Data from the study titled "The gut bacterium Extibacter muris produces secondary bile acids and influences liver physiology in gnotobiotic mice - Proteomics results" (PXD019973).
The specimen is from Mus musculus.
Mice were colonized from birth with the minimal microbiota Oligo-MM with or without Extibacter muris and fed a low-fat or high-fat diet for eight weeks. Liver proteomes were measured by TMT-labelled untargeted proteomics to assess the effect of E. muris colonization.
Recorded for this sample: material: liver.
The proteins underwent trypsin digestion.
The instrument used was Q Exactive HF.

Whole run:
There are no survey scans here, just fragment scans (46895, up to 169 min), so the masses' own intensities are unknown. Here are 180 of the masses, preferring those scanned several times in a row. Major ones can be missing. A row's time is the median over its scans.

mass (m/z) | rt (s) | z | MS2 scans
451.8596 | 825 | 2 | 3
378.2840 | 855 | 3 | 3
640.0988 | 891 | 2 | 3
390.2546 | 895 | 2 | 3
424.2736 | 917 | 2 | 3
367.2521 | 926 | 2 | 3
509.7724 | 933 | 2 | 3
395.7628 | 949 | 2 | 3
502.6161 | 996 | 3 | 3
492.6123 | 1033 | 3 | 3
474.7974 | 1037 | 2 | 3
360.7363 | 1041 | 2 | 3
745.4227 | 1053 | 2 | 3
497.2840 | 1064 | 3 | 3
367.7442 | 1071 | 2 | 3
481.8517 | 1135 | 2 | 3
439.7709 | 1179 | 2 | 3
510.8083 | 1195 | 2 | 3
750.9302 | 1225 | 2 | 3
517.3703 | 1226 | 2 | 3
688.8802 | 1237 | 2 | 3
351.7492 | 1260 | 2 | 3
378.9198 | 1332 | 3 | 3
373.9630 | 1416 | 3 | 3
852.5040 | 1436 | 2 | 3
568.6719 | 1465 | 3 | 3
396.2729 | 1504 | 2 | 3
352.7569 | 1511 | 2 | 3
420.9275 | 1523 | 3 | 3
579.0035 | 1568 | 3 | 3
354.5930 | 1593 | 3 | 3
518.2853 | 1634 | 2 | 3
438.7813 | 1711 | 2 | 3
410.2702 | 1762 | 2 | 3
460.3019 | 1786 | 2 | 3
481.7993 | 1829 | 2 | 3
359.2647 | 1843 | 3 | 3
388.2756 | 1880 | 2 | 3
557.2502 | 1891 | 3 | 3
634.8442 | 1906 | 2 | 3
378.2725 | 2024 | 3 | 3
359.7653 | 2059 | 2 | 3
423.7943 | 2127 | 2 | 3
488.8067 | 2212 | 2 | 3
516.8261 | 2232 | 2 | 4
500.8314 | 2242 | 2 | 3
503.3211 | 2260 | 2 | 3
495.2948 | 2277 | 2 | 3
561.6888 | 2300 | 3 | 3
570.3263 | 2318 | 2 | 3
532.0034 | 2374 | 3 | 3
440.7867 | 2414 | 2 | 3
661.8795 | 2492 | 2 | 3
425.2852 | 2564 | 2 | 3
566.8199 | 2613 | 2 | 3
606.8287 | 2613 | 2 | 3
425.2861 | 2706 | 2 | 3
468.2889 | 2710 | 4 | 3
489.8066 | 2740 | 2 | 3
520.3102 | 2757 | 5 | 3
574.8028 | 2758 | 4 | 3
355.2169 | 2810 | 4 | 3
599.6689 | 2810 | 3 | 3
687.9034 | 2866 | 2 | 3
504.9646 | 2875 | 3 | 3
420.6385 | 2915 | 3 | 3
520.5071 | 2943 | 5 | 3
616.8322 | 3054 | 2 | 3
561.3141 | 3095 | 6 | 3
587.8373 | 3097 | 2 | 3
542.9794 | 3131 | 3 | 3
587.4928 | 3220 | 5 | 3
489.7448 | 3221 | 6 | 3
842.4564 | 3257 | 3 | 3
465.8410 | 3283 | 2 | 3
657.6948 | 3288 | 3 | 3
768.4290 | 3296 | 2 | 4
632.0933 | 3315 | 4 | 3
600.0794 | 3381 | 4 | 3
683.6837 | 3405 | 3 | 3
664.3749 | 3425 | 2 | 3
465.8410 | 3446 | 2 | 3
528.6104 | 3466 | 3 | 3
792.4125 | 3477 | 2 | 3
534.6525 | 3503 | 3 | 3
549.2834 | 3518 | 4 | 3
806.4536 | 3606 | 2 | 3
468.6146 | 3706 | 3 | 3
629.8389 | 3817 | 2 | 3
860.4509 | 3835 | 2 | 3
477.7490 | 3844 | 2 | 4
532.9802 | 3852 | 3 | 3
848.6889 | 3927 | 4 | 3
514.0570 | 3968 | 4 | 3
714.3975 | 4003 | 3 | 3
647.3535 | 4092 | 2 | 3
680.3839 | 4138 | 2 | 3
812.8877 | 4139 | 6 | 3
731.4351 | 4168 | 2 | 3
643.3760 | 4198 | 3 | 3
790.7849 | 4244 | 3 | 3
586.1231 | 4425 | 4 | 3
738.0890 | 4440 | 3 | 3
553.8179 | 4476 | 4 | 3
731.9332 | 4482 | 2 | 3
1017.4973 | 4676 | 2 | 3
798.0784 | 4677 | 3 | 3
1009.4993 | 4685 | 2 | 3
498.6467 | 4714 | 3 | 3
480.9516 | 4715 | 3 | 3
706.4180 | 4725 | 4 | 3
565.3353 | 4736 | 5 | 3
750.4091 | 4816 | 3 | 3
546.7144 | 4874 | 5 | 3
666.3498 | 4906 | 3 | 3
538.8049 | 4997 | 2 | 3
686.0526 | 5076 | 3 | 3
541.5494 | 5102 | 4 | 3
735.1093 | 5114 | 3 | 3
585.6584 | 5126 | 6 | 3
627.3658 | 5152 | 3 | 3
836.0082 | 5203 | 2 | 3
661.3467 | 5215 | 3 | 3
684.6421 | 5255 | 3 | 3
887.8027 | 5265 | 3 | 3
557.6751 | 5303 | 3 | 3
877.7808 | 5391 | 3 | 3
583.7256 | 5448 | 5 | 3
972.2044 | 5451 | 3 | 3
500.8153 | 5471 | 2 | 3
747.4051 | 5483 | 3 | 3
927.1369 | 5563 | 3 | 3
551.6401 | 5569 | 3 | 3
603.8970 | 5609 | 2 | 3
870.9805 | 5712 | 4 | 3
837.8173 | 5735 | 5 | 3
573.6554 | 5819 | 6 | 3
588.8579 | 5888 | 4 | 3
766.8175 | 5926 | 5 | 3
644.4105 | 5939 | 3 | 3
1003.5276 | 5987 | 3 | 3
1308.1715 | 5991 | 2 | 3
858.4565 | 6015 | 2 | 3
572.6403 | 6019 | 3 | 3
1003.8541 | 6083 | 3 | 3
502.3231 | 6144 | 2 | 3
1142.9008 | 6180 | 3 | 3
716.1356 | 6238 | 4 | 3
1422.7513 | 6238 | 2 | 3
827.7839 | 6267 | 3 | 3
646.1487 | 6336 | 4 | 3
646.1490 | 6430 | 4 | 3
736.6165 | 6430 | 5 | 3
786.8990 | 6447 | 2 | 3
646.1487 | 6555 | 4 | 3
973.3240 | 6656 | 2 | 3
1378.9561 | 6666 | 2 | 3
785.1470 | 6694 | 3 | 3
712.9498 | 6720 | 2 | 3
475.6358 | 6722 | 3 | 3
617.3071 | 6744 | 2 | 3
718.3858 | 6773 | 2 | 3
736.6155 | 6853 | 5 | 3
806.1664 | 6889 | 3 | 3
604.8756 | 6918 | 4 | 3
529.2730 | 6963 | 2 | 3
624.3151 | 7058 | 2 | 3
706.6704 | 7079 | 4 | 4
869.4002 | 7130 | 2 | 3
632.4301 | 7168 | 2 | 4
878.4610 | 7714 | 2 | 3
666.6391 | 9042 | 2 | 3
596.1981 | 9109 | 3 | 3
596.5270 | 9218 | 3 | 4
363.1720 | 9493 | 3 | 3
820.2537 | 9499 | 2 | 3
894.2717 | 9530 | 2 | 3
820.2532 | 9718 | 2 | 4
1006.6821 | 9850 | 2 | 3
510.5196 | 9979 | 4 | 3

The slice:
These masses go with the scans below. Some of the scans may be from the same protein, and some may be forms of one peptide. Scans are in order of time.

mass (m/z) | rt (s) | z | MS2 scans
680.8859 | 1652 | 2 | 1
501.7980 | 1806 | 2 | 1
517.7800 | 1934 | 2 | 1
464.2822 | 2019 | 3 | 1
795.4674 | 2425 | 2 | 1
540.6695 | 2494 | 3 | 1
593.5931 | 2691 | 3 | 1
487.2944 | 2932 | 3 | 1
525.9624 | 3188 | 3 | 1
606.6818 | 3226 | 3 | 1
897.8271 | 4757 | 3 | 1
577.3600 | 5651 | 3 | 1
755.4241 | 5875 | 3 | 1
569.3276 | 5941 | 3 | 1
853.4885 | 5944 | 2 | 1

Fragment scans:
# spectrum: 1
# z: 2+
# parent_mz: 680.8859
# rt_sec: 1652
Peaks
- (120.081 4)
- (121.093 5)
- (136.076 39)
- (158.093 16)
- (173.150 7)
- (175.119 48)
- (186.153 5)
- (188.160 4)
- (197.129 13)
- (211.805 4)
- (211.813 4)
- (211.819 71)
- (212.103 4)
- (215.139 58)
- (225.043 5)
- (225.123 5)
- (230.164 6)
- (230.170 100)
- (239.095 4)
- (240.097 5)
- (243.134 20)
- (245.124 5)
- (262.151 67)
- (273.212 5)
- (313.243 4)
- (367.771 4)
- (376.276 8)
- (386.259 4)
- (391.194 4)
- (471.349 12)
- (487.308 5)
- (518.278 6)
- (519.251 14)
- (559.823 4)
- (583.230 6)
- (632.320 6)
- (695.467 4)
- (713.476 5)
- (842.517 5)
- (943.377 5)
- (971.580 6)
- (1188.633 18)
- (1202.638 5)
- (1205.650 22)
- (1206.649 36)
Peak annotations: 175.119 [y1]; 262.151 [y2]; 391.194 [y3]; 519.251 [y4]; 559.823 [y7++]; 243.134 [b2]; 713.476 [b4]; 842.517 [b5]; 158.093 [y1-NH3]; 245.124 [y2-NH3]; 225.123 [b2-H2O]; 695.467 [b4-H2O]; 215.139 [a2]; 230.170 [intact tag]
Leading candidate: EILK[+229.1629]EQESR
Estimated probability: 0.99
Close rivals: none found

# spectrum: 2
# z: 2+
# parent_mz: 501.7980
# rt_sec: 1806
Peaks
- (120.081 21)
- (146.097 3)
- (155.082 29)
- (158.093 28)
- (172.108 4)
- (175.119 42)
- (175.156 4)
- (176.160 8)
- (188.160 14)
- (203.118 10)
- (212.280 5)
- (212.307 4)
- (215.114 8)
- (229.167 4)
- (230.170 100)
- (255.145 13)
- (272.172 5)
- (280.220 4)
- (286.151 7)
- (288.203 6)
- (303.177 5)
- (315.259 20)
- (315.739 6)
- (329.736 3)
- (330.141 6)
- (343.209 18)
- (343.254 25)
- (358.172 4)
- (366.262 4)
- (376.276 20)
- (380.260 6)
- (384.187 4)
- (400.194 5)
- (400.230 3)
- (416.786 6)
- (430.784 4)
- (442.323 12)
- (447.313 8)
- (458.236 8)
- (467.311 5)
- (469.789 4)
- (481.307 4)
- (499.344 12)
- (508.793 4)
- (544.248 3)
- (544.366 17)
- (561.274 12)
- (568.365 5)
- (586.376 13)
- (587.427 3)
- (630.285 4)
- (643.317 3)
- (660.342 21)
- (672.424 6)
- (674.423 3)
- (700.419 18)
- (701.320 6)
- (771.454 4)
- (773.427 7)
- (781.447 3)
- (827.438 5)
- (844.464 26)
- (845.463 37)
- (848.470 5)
Peak annotations: 175.119 [y1]; 303.177 [y3]; 561.274 [y6]; 660.342 [y7]; 343.254 [b1]; 442.323 [b2]; 499.344 [b3]; 586.376 [b4]; 700.419 [b5]; 771.454 [b6]; 158.093 [y1-NH3]; 215.114 [y2-NH3]; 286.151 [y3-NH3]; 400.194 [y4-NH3]; 544.248 [y6-NH3]; 643.317 [y7-NH3]; 568.365 [b4-H2O]; 315.259 [a1]; 672.424 [a5]; 330.141 [int. GSNA]; 358.172 [int. VGSN]; 230.170 [intact tag]
Leading candidate: [+229.1629]-IVGSNAGR
Estimated probability: 0.99
Close rivals: none found

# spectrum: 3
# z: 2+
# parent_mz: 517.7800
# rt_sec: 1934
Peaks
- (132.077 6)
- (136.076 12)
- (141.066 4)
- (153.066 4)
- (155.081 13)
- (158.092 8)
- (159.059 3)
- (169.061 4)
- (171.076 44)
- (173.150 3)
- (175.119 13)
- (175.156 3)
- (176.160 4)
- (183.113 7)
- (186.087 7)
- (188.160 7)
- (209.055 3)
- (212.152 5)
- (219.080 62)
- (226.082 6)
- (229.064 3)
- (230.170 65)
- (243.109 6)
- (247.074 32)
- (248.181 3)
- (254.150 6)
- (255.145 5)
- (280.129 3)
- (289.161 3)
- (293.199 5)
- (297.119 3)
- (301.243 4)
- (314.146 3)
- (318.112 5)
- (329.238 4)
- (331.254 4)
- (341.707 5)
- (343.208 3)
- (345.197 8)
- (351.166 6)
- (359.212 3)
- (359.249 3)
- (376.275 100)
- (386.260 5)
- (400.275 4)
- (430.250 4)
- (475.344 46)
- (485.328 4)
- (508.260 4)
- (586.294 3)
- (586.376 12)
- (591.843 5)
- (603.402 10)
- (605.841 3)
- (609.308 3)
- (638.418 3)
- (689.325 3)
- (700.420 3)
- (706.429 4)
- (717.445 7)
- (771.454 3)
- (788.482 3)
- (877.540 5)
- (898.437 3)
Peak annotations: 376.275 [y1]; 475.344 [y2]; 603.402 [y3]; 717.445 [y4]; 788.482 [y5]; 247.074 [b2]; 318.112 [b3]; 359.249 [y1-NH3]; 586.376 [y3-NH3]; 700.420 [y4-NH3]; 771.454 [y5-NH3]; 229.064 [b2-H2O]; 219.080 [a2]; 158.092 [int. AN-CO]; 186.087 [int. AN]; 243.109 [int. NQ]; 314.146 [int. ANQ]; 230.170 [intact tag]
Leading candidate: DMANQVK[+229.1629]
Estimated probability: 0.99
Close rivals: none found

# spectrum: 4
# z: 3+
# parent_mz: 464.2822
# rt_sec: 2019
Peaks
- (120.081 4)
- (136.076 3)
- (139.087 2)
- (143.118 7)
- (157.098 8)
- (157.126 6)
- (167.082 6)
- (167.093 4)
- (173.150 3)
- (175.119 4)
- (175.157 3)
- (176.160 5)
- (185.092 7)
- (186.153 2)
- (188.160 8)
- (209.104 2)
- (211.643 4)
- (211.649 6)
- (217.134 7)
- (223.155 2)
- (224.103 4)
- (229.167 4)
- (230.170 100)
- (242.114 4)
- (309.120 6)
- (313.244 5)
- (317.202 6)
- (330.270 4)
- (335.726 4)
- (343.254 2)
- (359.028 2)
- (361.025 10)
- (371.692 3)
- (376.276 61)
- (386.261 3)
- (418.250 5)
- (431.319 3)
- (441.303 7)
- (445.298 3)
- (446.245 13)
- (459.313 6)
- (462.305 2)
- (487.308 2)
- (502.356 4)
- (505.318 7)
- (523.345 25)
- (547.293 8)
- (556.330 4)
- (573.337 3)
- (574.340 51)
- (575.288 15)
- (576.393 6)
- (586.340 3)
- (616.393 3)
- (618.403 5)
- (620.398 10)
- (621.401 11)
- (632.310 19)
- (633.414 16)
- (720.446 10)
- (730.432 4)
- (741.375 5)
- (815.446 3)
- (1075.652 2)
Peak annotations: 376.276 [y1]; 576.393 [y3]; 633.414 [y4]; 720.446 [y5]; 459.313 [b2]; 574.340 [b3]; 815.446 [b6]; 445.298 [y2-H2O]; 223.155 [y2-H2O++]; 616.393 [y4-NH3]; 441.303 [b2-H2O]; 556.330 [b3-H2O]; 330.270 [a1]; 431.319 [a2]; 224.103 [int. PSG-H2O]; 242.114 [int. PSG]; 230.170 [intact tag]
Leading candidate: K[+229.1629]TDPSGLSK[+229.1629]
Estimated probability: 0.75
Close rivals: [+229.1629]-KTDPSGLSK[+229.1629], probability 0.20

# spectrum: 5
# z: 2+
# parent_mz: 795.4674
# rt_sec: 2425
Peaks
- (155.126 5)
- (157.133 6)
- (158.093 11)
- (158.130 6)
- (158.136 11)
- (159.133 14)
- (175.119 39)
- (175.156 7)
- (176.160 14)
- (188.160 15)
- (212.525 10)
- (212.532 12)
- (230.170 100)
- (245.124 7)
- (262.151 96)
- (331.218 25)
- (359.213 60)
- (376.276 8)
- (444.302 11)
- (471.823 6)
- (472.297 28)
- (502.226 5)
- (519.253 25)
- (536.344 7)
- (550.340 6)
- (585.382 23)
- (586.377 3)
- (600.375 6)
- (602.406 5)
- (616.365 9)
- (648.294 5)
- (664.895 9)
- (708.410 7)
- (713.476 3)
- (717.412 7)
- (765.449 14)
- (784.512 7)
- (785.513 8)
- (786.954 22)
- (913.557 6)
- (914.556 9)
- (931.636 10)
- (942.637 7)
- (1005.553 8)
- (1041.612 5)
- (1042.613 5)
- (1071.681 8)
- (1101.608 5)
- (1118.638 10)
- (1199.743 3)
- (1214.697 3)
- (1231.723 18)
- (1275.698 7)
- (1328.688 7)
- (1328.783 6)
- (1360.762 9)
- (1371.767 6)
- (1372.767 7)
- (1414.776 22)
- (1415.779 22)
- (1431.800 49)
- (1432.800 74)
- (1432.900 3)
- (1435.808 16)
Relative to scan 1, this peptide measures about 229.16 Da heavier. Shared peaks include that scan's y1, y2 and y4. Moved by the same mass: scan 1's b2 to 472.297, b4 to 942.637, b5 to 1071.681.
Peak annotations: 175.119 [y1]; 262.151 [y2]; 519.253 [y4]; 648.294 [y5]; 1005.553 [y6]; 1118.638 [y7]; 1231.723 [y8]; 616.365 [y8++]; 359.213 [b1]; 472.297 [b2]; 585.382 [b3]; 942.637 [b4]; 471.823 [b4++]; 1071.681 [b5]; 536.344 [b5++]; 1199.743 [b6]; 600.375 [b6++]; 1328.783 [b7]; 664.895 [b7++]; 708.410 [b8++]; 158.093 [y1-NH3]; 245.124 [y2-NH3]; 502.226 [y4-NH3]; 1101.608 [y7-NH3]; 1214.697 [y8-NH3]; 331.218 [a1]; 444.302 [a2]; 786.954 [prec-NH3++]; 713.476 [int. ILK[+229.1629]E]; 230.170 [intact tag]
Leading candidate: [+229.1629]-EILK[+229.1629]EQESR
Estimated probability: 0.99
Close rivals: none found

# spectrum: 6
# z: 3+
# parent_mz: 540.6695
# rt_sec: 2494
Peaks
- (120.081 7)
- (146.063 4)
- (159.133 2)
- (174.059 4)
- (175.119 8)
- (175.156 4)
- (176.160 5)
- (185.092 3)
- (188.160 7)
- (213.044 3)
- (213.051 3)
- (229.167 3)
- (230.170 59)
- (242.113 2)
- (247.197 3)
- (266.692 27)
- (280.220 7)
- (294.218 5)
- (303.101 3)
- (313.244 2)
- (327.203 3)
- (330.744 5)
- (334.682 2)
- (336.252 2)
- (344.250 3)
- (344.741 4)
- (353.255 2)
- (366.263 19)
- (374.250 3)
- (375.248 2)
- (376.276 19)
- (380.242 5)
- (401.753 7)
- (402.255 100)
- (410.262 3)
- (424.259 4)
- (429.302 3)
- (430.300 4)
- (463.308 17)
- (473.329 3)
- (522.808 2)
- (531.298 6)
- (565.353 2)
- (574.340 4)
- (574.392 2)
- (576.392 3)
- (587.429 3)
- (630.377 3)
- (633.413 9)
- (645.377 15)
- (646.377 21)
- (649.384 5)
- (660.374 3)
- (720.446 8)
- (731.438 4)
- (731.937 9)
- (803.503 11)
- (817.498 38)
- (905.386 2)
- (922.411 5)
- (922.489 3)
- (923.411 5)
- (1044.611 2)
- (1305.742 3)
Peak annotations: 376.276 [y1]; 463.308 [y2]; 576.392 [y3]; 633.413 [y4]; 720.446 [y5]; 817.498 [y6]; 587.429 [b1]; 294.218 [b1++]; 344.741 [b2++]; 803.503 [b3]; 402.255 [b3++]; 1044.611 [b6]; 522.808 [b6++]; 185.092 [int. PS]; 242.113 [int. PSG]; 230.170 [intact tag]
Leading candidate: [+229.1629]-K[+229.1629]TDPSGLSK[+229.1629]
Estimated probability: 0.99
Close rivals: none found

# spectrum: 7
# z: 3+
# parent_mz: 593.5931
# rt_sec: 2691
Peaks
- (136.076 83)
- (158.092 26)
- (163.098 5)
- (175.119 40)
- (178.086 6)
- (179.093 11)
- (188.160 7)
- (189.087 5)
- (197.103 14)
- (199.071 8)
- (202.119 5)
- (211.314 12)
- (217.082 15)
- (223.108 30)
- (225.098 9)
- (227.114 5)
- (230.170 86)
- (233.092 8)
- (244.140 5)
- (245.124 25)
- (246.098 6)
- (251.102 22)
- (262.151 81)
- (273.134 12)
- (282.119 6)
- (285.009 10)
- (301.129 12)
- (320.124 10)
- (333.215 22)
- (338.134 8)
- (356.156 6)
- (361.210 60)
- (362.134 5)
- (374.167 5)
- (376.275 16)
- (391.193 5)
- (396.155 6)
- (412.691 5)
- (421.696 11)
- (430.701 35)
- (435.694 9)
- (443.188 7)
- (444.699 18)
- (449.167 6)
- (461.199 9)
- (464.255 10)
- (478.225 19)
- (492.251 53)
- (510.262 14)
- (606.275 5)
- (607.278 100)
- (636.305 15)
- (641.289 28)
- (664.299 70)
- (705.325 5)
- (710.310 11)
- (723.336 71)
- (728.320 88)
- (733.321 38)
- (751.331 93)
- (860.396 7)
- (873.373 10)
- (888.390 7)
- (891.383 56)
Peak annotations: 175.119 [y1]; 262.151 [y2]; 391.193 [y3]; 478.225 [y4]; 641.289 [y5]; 728.320 [y6]; 891.383 [y7]; 361.210 [b1]; 492.251 [b2]; 607.278 [b3]; 664.299 [b4]; 751.331 [b5]; 888.390 [b6]; 444.699 [b6++]; 158.092 [y1-NH3]; 244.140 [y2-H2O]; 245.124 [y2-NH3]; 374.167 [y3-NH3]; 461.199 [y4-NH3]; 710.310 [y6-H2O]; 873.373 [y7-H2O]; 733.321 [b5-H2O]; 435.694 [b6-H2O++]; 333.215 [a1]; 464.255 [a2]; 636.305 [a4]; 723.336 [a5]; 860.396 [a6]; 189.087 [int. SE-CO]; 197.103 [int. SH-CO]; 199.071 [int. SE-H2O]; 217.082 [int. SE]; 223.108 [int. YS-CO]; 225.098 [int. SH]; 233.092 [int. YS-H2O]; 251.102 [int. YS]; 273.134 [int. HY-CO]; 282.119 [int. GSH]; 301.129 [int. HY]; 320.124 [int. SYS-H2O]; 338.134 [int. SYS]; 136.076 [Y immonium]; 230.170 [intact tag]
Leading candidate: [+229.1629]-MMN[+0.9840]GSHYSYSESR
Estimated probability: 0.99
Close rivals: none found

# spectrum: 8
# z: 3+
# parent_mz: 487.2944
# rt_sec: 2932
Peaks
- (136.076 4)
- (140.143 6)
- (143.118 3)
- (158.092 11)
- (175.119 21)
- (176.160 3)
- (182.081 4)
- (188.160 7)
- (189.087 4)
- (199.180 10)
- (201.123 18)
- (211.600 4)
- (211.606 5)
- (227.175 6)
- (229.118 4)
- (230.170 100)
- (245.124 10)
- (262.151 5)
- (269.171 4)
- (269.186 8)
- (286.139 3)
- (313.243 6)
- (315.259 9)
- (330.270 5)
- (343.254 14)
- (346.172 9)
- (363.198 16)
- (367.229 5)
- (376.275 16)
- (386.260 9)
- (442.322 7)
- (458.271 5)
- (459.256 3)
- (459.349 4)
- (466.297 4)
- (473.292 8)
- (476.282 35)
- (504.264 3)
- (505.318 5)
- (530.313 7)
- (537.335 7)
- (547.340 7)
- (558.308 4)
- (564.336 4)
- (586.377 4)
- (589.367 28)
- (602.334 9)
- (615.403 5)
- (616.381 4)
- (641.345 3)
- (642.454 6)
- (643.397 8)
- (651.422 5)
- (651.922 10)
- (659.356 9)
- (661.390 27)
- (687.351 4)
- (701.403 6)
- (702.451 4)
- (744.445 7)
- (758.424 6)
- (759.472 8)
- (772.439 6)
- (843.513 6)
Peak annotations: 175.119 [y1]; 262.151 [y2]; 363.198 [y3]; 476.282 [y4]; 589.367 [y5]; 702.451 [y6]; 759.472 [y7]; 616.381 [y9++]; 229.118 [b2]; 586.377 [b3]; 701.403 [b4]; 758.424 [b5]; 158.092 [y1-NH3]; 245.124 [y2-NH3]; 346.172 [y3-NH3]; 458.271 [y4-H2O]; 459.256 [y4-NH3]; 201.123 [a2]; 286.139 [int. DGL]; 530.313 [int. K[+229.1629]DG]; 602.334 [int. EK[+229.1629]D]; 643.397 [int. K[+229.1629]DGL]; 659.356 [int. EK[+229.1629]DG]; 230.170 [intact tag]
Leading candidate: VEK[+229.1629]DGLILTSR
Estimated probability: 0.99
Close rivals: none found

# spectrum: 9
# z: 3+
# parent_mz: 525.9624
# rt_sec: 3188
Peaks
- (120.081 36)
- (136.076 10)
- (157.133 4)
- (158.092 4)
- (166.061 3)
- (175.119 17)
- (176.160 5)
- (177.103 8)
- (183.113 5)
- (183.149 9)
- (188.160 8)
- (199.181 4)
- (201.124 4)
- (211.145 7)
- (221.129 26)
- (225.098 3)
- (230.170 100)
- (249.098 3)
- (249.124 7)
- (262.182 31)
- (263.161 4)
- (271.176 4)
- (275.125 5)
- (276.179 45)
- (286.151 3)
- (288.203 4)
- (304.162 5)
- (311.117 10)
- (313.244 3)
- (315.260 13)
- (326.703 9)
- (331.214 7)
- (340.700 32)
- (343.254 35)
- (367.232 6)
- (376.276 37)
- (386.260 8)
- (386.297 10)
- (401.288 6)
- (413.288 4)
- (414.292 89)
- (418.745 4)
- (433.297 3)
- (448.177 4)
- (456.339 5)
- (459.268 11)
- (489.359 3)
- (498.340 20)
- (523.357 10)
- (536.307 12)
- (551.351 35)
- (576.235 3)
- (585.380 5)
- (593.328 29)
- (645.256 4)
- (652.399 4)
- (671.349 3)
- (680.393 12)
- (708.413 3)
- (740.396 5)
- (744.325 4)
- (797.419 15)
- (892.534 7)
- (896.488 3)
Peak annotations: 376.276 [y1]; 536.307 [y2]; 593.328 [y3]; 740.396 [y4]; 797.419 [y5]; 896.488 [y6]; 343.254 [b1]; 414.292 [b2]; 551.351 [b3]; 276.179 [b3++]; 680.393 [b4]; 340.700 [b4++]; 418.745 [b6++]; 315.260 [a1]; 386.297 [a2]; 523.357 [a3]; 652.399 [a4]; 120.081 [F immonium]; 230.170 [intact tag]
Leading candidate: [+229.1629]-LAHEVGFGC[+57.0215]K[+229.1629]
Estimated probability: 0.99
Close rivals: none found

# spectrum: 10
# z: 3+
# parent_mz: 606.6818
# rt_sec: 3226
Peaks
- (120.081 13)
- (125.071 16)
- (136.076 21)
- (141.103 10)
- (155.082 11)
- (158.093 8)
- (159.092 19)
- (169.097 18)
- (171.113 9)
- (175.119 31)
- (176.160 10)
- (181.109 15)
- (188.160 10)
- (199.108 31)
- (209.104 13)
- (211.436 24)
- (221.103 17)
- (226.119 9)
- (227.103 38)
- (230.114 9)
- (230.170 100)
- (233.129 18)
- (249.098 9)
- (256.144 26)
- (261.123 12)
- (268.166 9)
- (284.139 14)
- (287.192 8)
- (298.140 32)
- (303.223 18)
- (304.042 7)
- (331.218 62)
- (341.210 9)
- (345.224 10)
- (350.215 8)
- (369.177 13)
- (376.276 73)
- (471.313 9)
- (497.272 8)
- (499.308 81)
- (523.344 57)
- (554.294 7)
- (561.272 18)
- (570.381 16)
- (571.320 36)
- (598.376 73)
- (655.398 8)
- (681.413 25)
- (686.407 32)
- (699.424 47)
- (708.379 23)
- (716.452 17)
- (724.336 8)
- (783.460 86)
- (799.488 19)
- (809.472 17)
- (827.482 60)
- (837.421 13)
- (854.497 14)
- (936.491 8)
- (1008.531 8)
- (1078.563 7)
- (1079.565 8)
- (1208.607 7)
Peak annotations: 376.276 [y1]; 523.344 [y2]; 686.407 [y3]; 783.460 [y4]; 854.497 [y5]; 331.218 [b1]; 499.308 [b3]; 598.376 [b4]; 699.424 [b5]; 827.482 [b6]; 681.413 [b5-H2O]; 809.472 [b6-H2O]; 303.223 [a1]; 471.313 [a3]; 570.381 [a4]; 799.488 [a6]; 141.103 [int. PA-CO]; 169.097 [int. PA]; 171.113 [int. AV]; 181.109 [int. HA-CO]; 209.104 [int. HA]; 230.114 [int. TQ]; 233.129 [int. PY-CO]; 261.123 [int. PY]; 268.166 [int. PAV]; 497.272 [int. PAVTQ]; 120.081 [F immonium]; 136.076 [Y immonium]; 230.170 [intact tag]
Leading candidate: [+229.1629]-TPAVTQHAPYFK[+229.1629]
Estimated probability: 0.99
Close rivals: none found

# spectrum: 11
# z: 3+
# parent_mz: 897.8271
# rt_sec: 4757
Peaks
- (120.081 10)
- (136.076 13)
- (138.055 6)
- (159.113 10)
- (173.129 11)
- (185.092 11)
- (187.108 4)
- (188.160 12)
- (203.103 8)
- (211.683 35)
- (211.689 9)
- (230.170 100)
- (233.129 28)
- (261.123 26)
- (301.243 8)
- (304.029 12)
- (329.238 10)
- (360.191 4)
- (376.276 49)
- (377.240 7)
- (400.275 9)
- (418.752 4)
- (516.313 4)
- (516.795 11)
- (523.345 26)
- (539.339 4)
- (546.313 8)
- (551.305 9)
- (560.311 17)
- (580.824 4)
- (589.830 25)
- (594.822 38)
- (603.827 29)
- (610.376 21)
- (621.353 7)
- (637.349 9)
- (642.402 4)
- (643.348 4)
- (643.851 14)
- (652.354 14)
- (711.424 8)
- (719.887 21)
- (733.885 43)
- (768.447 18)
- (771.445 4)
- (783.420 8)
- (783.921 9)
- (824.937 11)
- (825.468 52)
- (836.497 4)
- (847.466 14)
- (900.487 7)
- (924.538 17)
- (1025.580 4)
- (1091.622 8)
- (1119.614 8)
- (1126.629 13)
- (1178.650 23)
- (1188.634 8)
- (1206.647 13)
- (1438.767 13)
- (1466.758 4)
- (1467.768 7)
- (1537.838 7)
Peak annotations: 376.276 [y1]; 523.345 [y2]; 610.376 [y3]; 711.424 [y4]; 768.447 [y5]; 825.468 [y6]; 924.538 [y7]; 1025.580 [y8]; 1126.629 [y9]; 377.240 [b1]; 516.795 [b7++]; 1119.614 [b8]; 560.311 [b8++]; 1206.647 [b9]; 603.827 [b9++]; 652.354 [b10++]; 1466.758 [b11]; 733.885 [b11++]; 783.420 [b12++]; 516.313 [b2-NH3]; 847.466 [b5-NH3]; 551.305 [b8-H2O++]; 1188.634 [b9-H2O]; 594.822 [b9-H2O++]; 643.348 [b10-H2O++]; 824.937 [b13-H2O++]; 1091.622 [a8]; 1178.650 [a9]; 1438.767 [a11]; 185.092 [int. PS]; 203.103 [int. TT]; 233.129 [int. PY-CO]; 261.123 [int. PY]; 360.191 [int. PYV]; 120.081 [F immonium]; 136.076 [Y immonium]; 230.170 [intact tag]; 783.921 [b12++ M+1]; 1467.768 [b11 M+1]
Leading candidate: [+229.1629]-FRPSFPASSPYVTTVGGTSFK[+229.1629]
Estimated probability: 0.99
Close rivals: none found

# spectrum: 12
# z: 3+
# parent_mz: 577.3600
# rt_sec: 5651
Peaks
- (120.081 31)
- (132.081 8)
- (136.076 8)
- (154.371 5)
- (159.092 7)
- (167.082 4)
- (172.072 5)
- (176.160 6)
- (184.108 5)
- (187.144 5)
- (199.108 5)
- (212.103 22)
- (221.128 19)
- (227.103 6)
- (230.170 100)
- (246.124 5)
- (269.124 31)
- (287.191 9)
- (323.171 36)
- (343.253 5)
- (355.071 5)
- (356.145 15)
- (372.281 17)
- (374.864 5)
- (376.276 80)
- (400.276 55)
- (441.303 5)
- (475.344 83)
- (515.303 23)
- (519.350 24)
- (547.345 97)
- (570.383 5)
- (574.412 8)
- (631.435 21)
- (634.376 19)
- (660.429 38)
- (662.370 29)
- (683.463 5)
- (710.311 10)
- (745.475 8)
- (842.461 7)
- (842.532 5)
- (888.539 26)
Peak annotations: 376.276 [y1]; 475.344 [y2]; 574.412 [y3]; 631.435 [y4]; 745.475 [y5]; 842.532 [y6]; 287.191 [b1]; 400.276 [b2]; 547.345 [b3]; 660.429 [b4]; 888.539 [b6]; 372.281 [a2]; 519.350 [a3]; 172.072 [int. NG]; 184.108 [int. PN-CO]; 212.103 [int. PN]; 269.124 [int. PNG]; 120.081 [F immonium]; 230.170 [intact tag]
Leading candidate: [+229.1629]-GLFIIDPNGVVK[+229.1629]
Estimated probability: 0.99
Close rivals: none found

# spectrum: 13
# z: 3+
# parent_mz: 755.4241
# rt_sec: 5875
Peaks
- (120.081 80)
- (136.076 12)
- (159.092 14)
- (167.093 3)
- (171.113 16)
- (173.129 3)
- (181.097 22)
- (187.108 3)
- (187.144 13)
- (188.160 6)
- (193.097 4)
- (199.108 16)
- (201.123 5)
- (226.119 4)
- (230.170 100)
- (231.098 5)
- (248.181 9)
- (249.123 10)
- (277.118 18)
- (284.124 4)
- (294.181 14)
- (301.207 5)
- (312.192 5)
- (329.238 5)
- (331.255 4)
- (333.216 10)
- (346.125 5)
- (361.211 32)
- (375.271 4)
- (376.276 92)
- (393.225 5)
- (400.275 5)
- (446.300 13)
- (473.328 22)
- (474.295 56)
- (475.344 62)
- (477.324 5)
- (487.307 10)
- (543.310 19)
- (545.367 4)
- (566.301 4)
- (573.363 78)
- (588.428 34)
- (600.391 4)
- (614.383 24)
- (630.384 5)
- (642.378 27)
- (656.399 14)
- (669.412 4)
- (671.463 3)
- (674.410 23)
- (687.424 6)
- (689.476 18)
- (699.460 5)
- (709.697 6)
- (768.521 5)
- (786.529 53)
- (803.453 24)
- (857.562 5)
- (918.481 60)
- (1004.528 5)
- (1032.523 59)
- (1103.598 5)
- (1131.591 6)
Peak annotations: 376.276 [y1]; 475.344 [y2]; 588.428 [y3]; 689.476 [y4]; 786.529 [y5]; 857.562 [y6]; 361.211 [b1]; 474.295 [b2]; 573.363 [b3]; 674.410 [b4]; 803.453 [b5]; 918.481 [b6]; 1032.523 [b7]; 1131.591 [b8]; 671.463 [y4-H2O]; 768.521 [y5-H2O]; 656.399 [b4-H2O]; 333.216 [a1]; 446.300 [a2]; 545.367 [a3]; 1004.528 [a7]; 1103.598 [a8]; 171.113 [int. PT-CO]; 173.129 [int. VT-CO]; 181.097 [int. PT-H2O]; 199.108 [int. PT]; 201.123 [int. VT]; 231.098 [int. TE]; 249.123 [int. FE-CO]; 277.118 [int. FE]; 294.181 [int. PTL-H2O]; 312.192 [int. PTL]; 346.125 [int. TED]; 120.081 [F immonium]; 230.170 [intact tag]
Leading candidate: [+229.1629]-MLVTEDNVFEAPTLVK[+229.1629]
Estimated probability: 0.99
Close rivals: none found

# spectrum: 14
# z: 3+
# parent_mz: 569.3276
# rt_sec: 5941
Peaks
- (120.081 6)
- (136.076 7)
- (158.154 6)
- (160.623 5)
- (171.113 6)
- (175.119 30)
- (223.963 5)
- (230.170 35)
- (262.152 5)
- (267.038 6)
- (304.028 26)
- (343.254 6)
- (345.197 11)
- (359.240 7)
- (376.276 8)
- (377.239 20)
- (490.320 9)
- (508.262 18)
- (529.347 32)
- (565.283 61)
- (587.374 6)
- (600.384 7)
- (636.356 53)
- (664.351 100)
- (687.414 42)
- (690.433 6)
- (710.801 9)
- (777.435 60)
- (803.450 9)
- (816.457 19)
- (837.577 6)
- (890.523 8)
Peak annotations: 175.119 [y1]; 359.240 [y3]; 529.347 [y5]; 600.384 [y6]; 687.414 [y7]; 816.457 [y8]; 345.197 [b1]; 508.262 [b2]; 565.283 [b3]; 664.351 [b4]; 777.435 [b5]; 890.523 [b6]; 636.356 [a4]; 171.113 [int. GI]; 136.076 [Y immonium]; 230.170 [intact tag]
Leading candidate: [+229.1629]-DYGVLLESAGIALR
Estimated probability: 0.99
Close rivals: none found

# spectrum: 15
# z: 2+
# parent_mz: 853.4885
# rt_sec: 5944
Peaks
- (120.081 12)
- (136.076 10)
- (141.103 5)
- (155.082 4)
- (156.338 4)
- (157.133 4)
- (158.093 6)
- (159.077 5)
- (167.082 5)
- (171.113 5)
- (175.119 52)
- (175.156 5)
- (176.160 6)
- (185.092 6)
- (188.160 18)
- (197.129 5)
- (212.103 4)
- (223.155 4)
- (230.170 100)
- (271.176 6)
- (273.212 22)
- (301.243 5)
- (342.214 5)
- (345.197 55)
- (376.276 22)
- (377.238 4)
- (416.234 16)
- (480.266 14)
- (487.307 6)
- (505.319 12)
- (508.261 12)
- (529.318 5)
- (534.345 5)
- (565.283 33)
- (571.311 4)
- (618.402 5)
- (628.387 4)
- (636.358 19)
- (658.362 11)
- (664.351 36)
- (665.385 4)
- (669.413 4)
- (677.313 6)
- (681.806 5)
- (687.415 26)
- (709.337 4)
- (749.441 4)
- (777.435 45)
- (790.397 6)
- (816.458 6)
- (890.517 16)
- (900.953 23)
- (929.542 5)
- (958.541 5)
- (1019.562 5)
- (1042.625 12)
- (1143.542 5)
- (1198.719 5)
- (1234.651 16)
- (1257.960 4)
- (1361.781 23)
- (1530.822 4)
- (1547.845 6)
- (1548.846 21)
The same neutral mass as scan 14, at another charge and at about the same time. Shared peaks include that scan's b2, b3, b4, b5, b6, y1, y7 and y8.
Peak annotations: 175.119 [y1]; 687.415 [y7]; 816.458 [y8]; 929.542 [y9]; 1042.625 [y10]; 1198.719 [y12]; 1361.781 [y13]; 345.197 [b1]; 508.261 [b2]; 565.283 [b3]; 664.351 [b4]; 777.435 [b5]; 890.517 [b6]; 1019.562 [b7]; 1234.651 [b10]; 158.093 [y1-NH3]; 271.176 [y2-NH3]; 342.214 [y3-NH3]; 480.266 [a2]; 636.358 [a4]; 749.441 [a5]; 159.077 [int. SA]; 171.113 [int. GI]; 136.076 [Y immonium]; 230.170 [intact tag]
Leading candidate: [+229.1629]-DYGVLLESAGIALR
Estimated probability: 0.99
Close rivals: none found

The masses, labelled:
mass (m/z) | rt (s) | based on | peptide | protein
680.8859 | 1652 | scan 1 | EILK[+229.1629]EQESR | Park7
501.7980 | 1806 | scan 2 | [+229.1629]-IVGSNAGR | Gpd1
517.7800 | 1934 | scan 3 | DMANQVK[+229.1629] | Park7
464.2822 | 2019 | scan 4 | K[+229.1629]TDPSGLSK[+229.1629] (site uncertain) | Alcam
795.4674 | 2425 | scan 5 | [+229.1629]-EILK[+229.1629]EQESR | Park7
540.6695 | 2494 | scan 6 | [+229.1629]-K[+229.1629]TDPSGLSK[+229.1629] | Alcam
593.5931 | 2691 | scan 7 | [+229.1629]-MMN[+0.9840]GSHYSYSESR | Park7
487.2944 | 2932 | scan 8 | VEK[+229.1629]DGLILTSR | Park7
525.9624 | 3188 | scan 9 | [+229.1629]-LAHEVGFGC[+57.0215]K[+229.1629] | Park7
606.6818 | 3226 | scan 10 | [+229.1629]-TPAVTQHAPYFK[+229.1629] | Prdx3
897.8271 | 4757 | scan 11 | [+229.1629]-FRPSFPASSPYVTTVGGTSFK[+229.1629] | Tpp1
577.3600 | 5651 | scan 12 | [+229.1629]-GLFIIDPNGVVK[+229.1629] | Prdx3
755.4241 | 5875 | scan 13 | [+229.1629]-MLVTEDNVFEAPTLVK[+229.1629] | Alcam
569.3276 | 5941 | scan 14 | [+229.1629]-DYGVLLESAGIALR | Prdx3
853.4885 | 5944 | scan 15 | [+229.1629]-DYGVLLESAGIALR | Prdx3

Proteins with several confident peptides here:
- Scans 1, 3, 5, 7, 8 and 9: 5 peptides of Parkinson disease protein 7 homolog (Park7, Q99LX0). These scans cover residues 90-98, 113-122, 133-156 and 176-182 of its 189 residues.
- Scans 4, 6 and 13: 2 peptides of CD166 antigen (Alcam, Q61490). These scans cover residues 114-129 and 423-431 of its 583 residues.
- Scans 10, 12, 14 and 15: 3 peptides of Thioredoxin-dependent peroxide reductase, mitochondrial (Prdx3, P20108). These scans cover residues 63-74 and 172-197 of its 257 residues.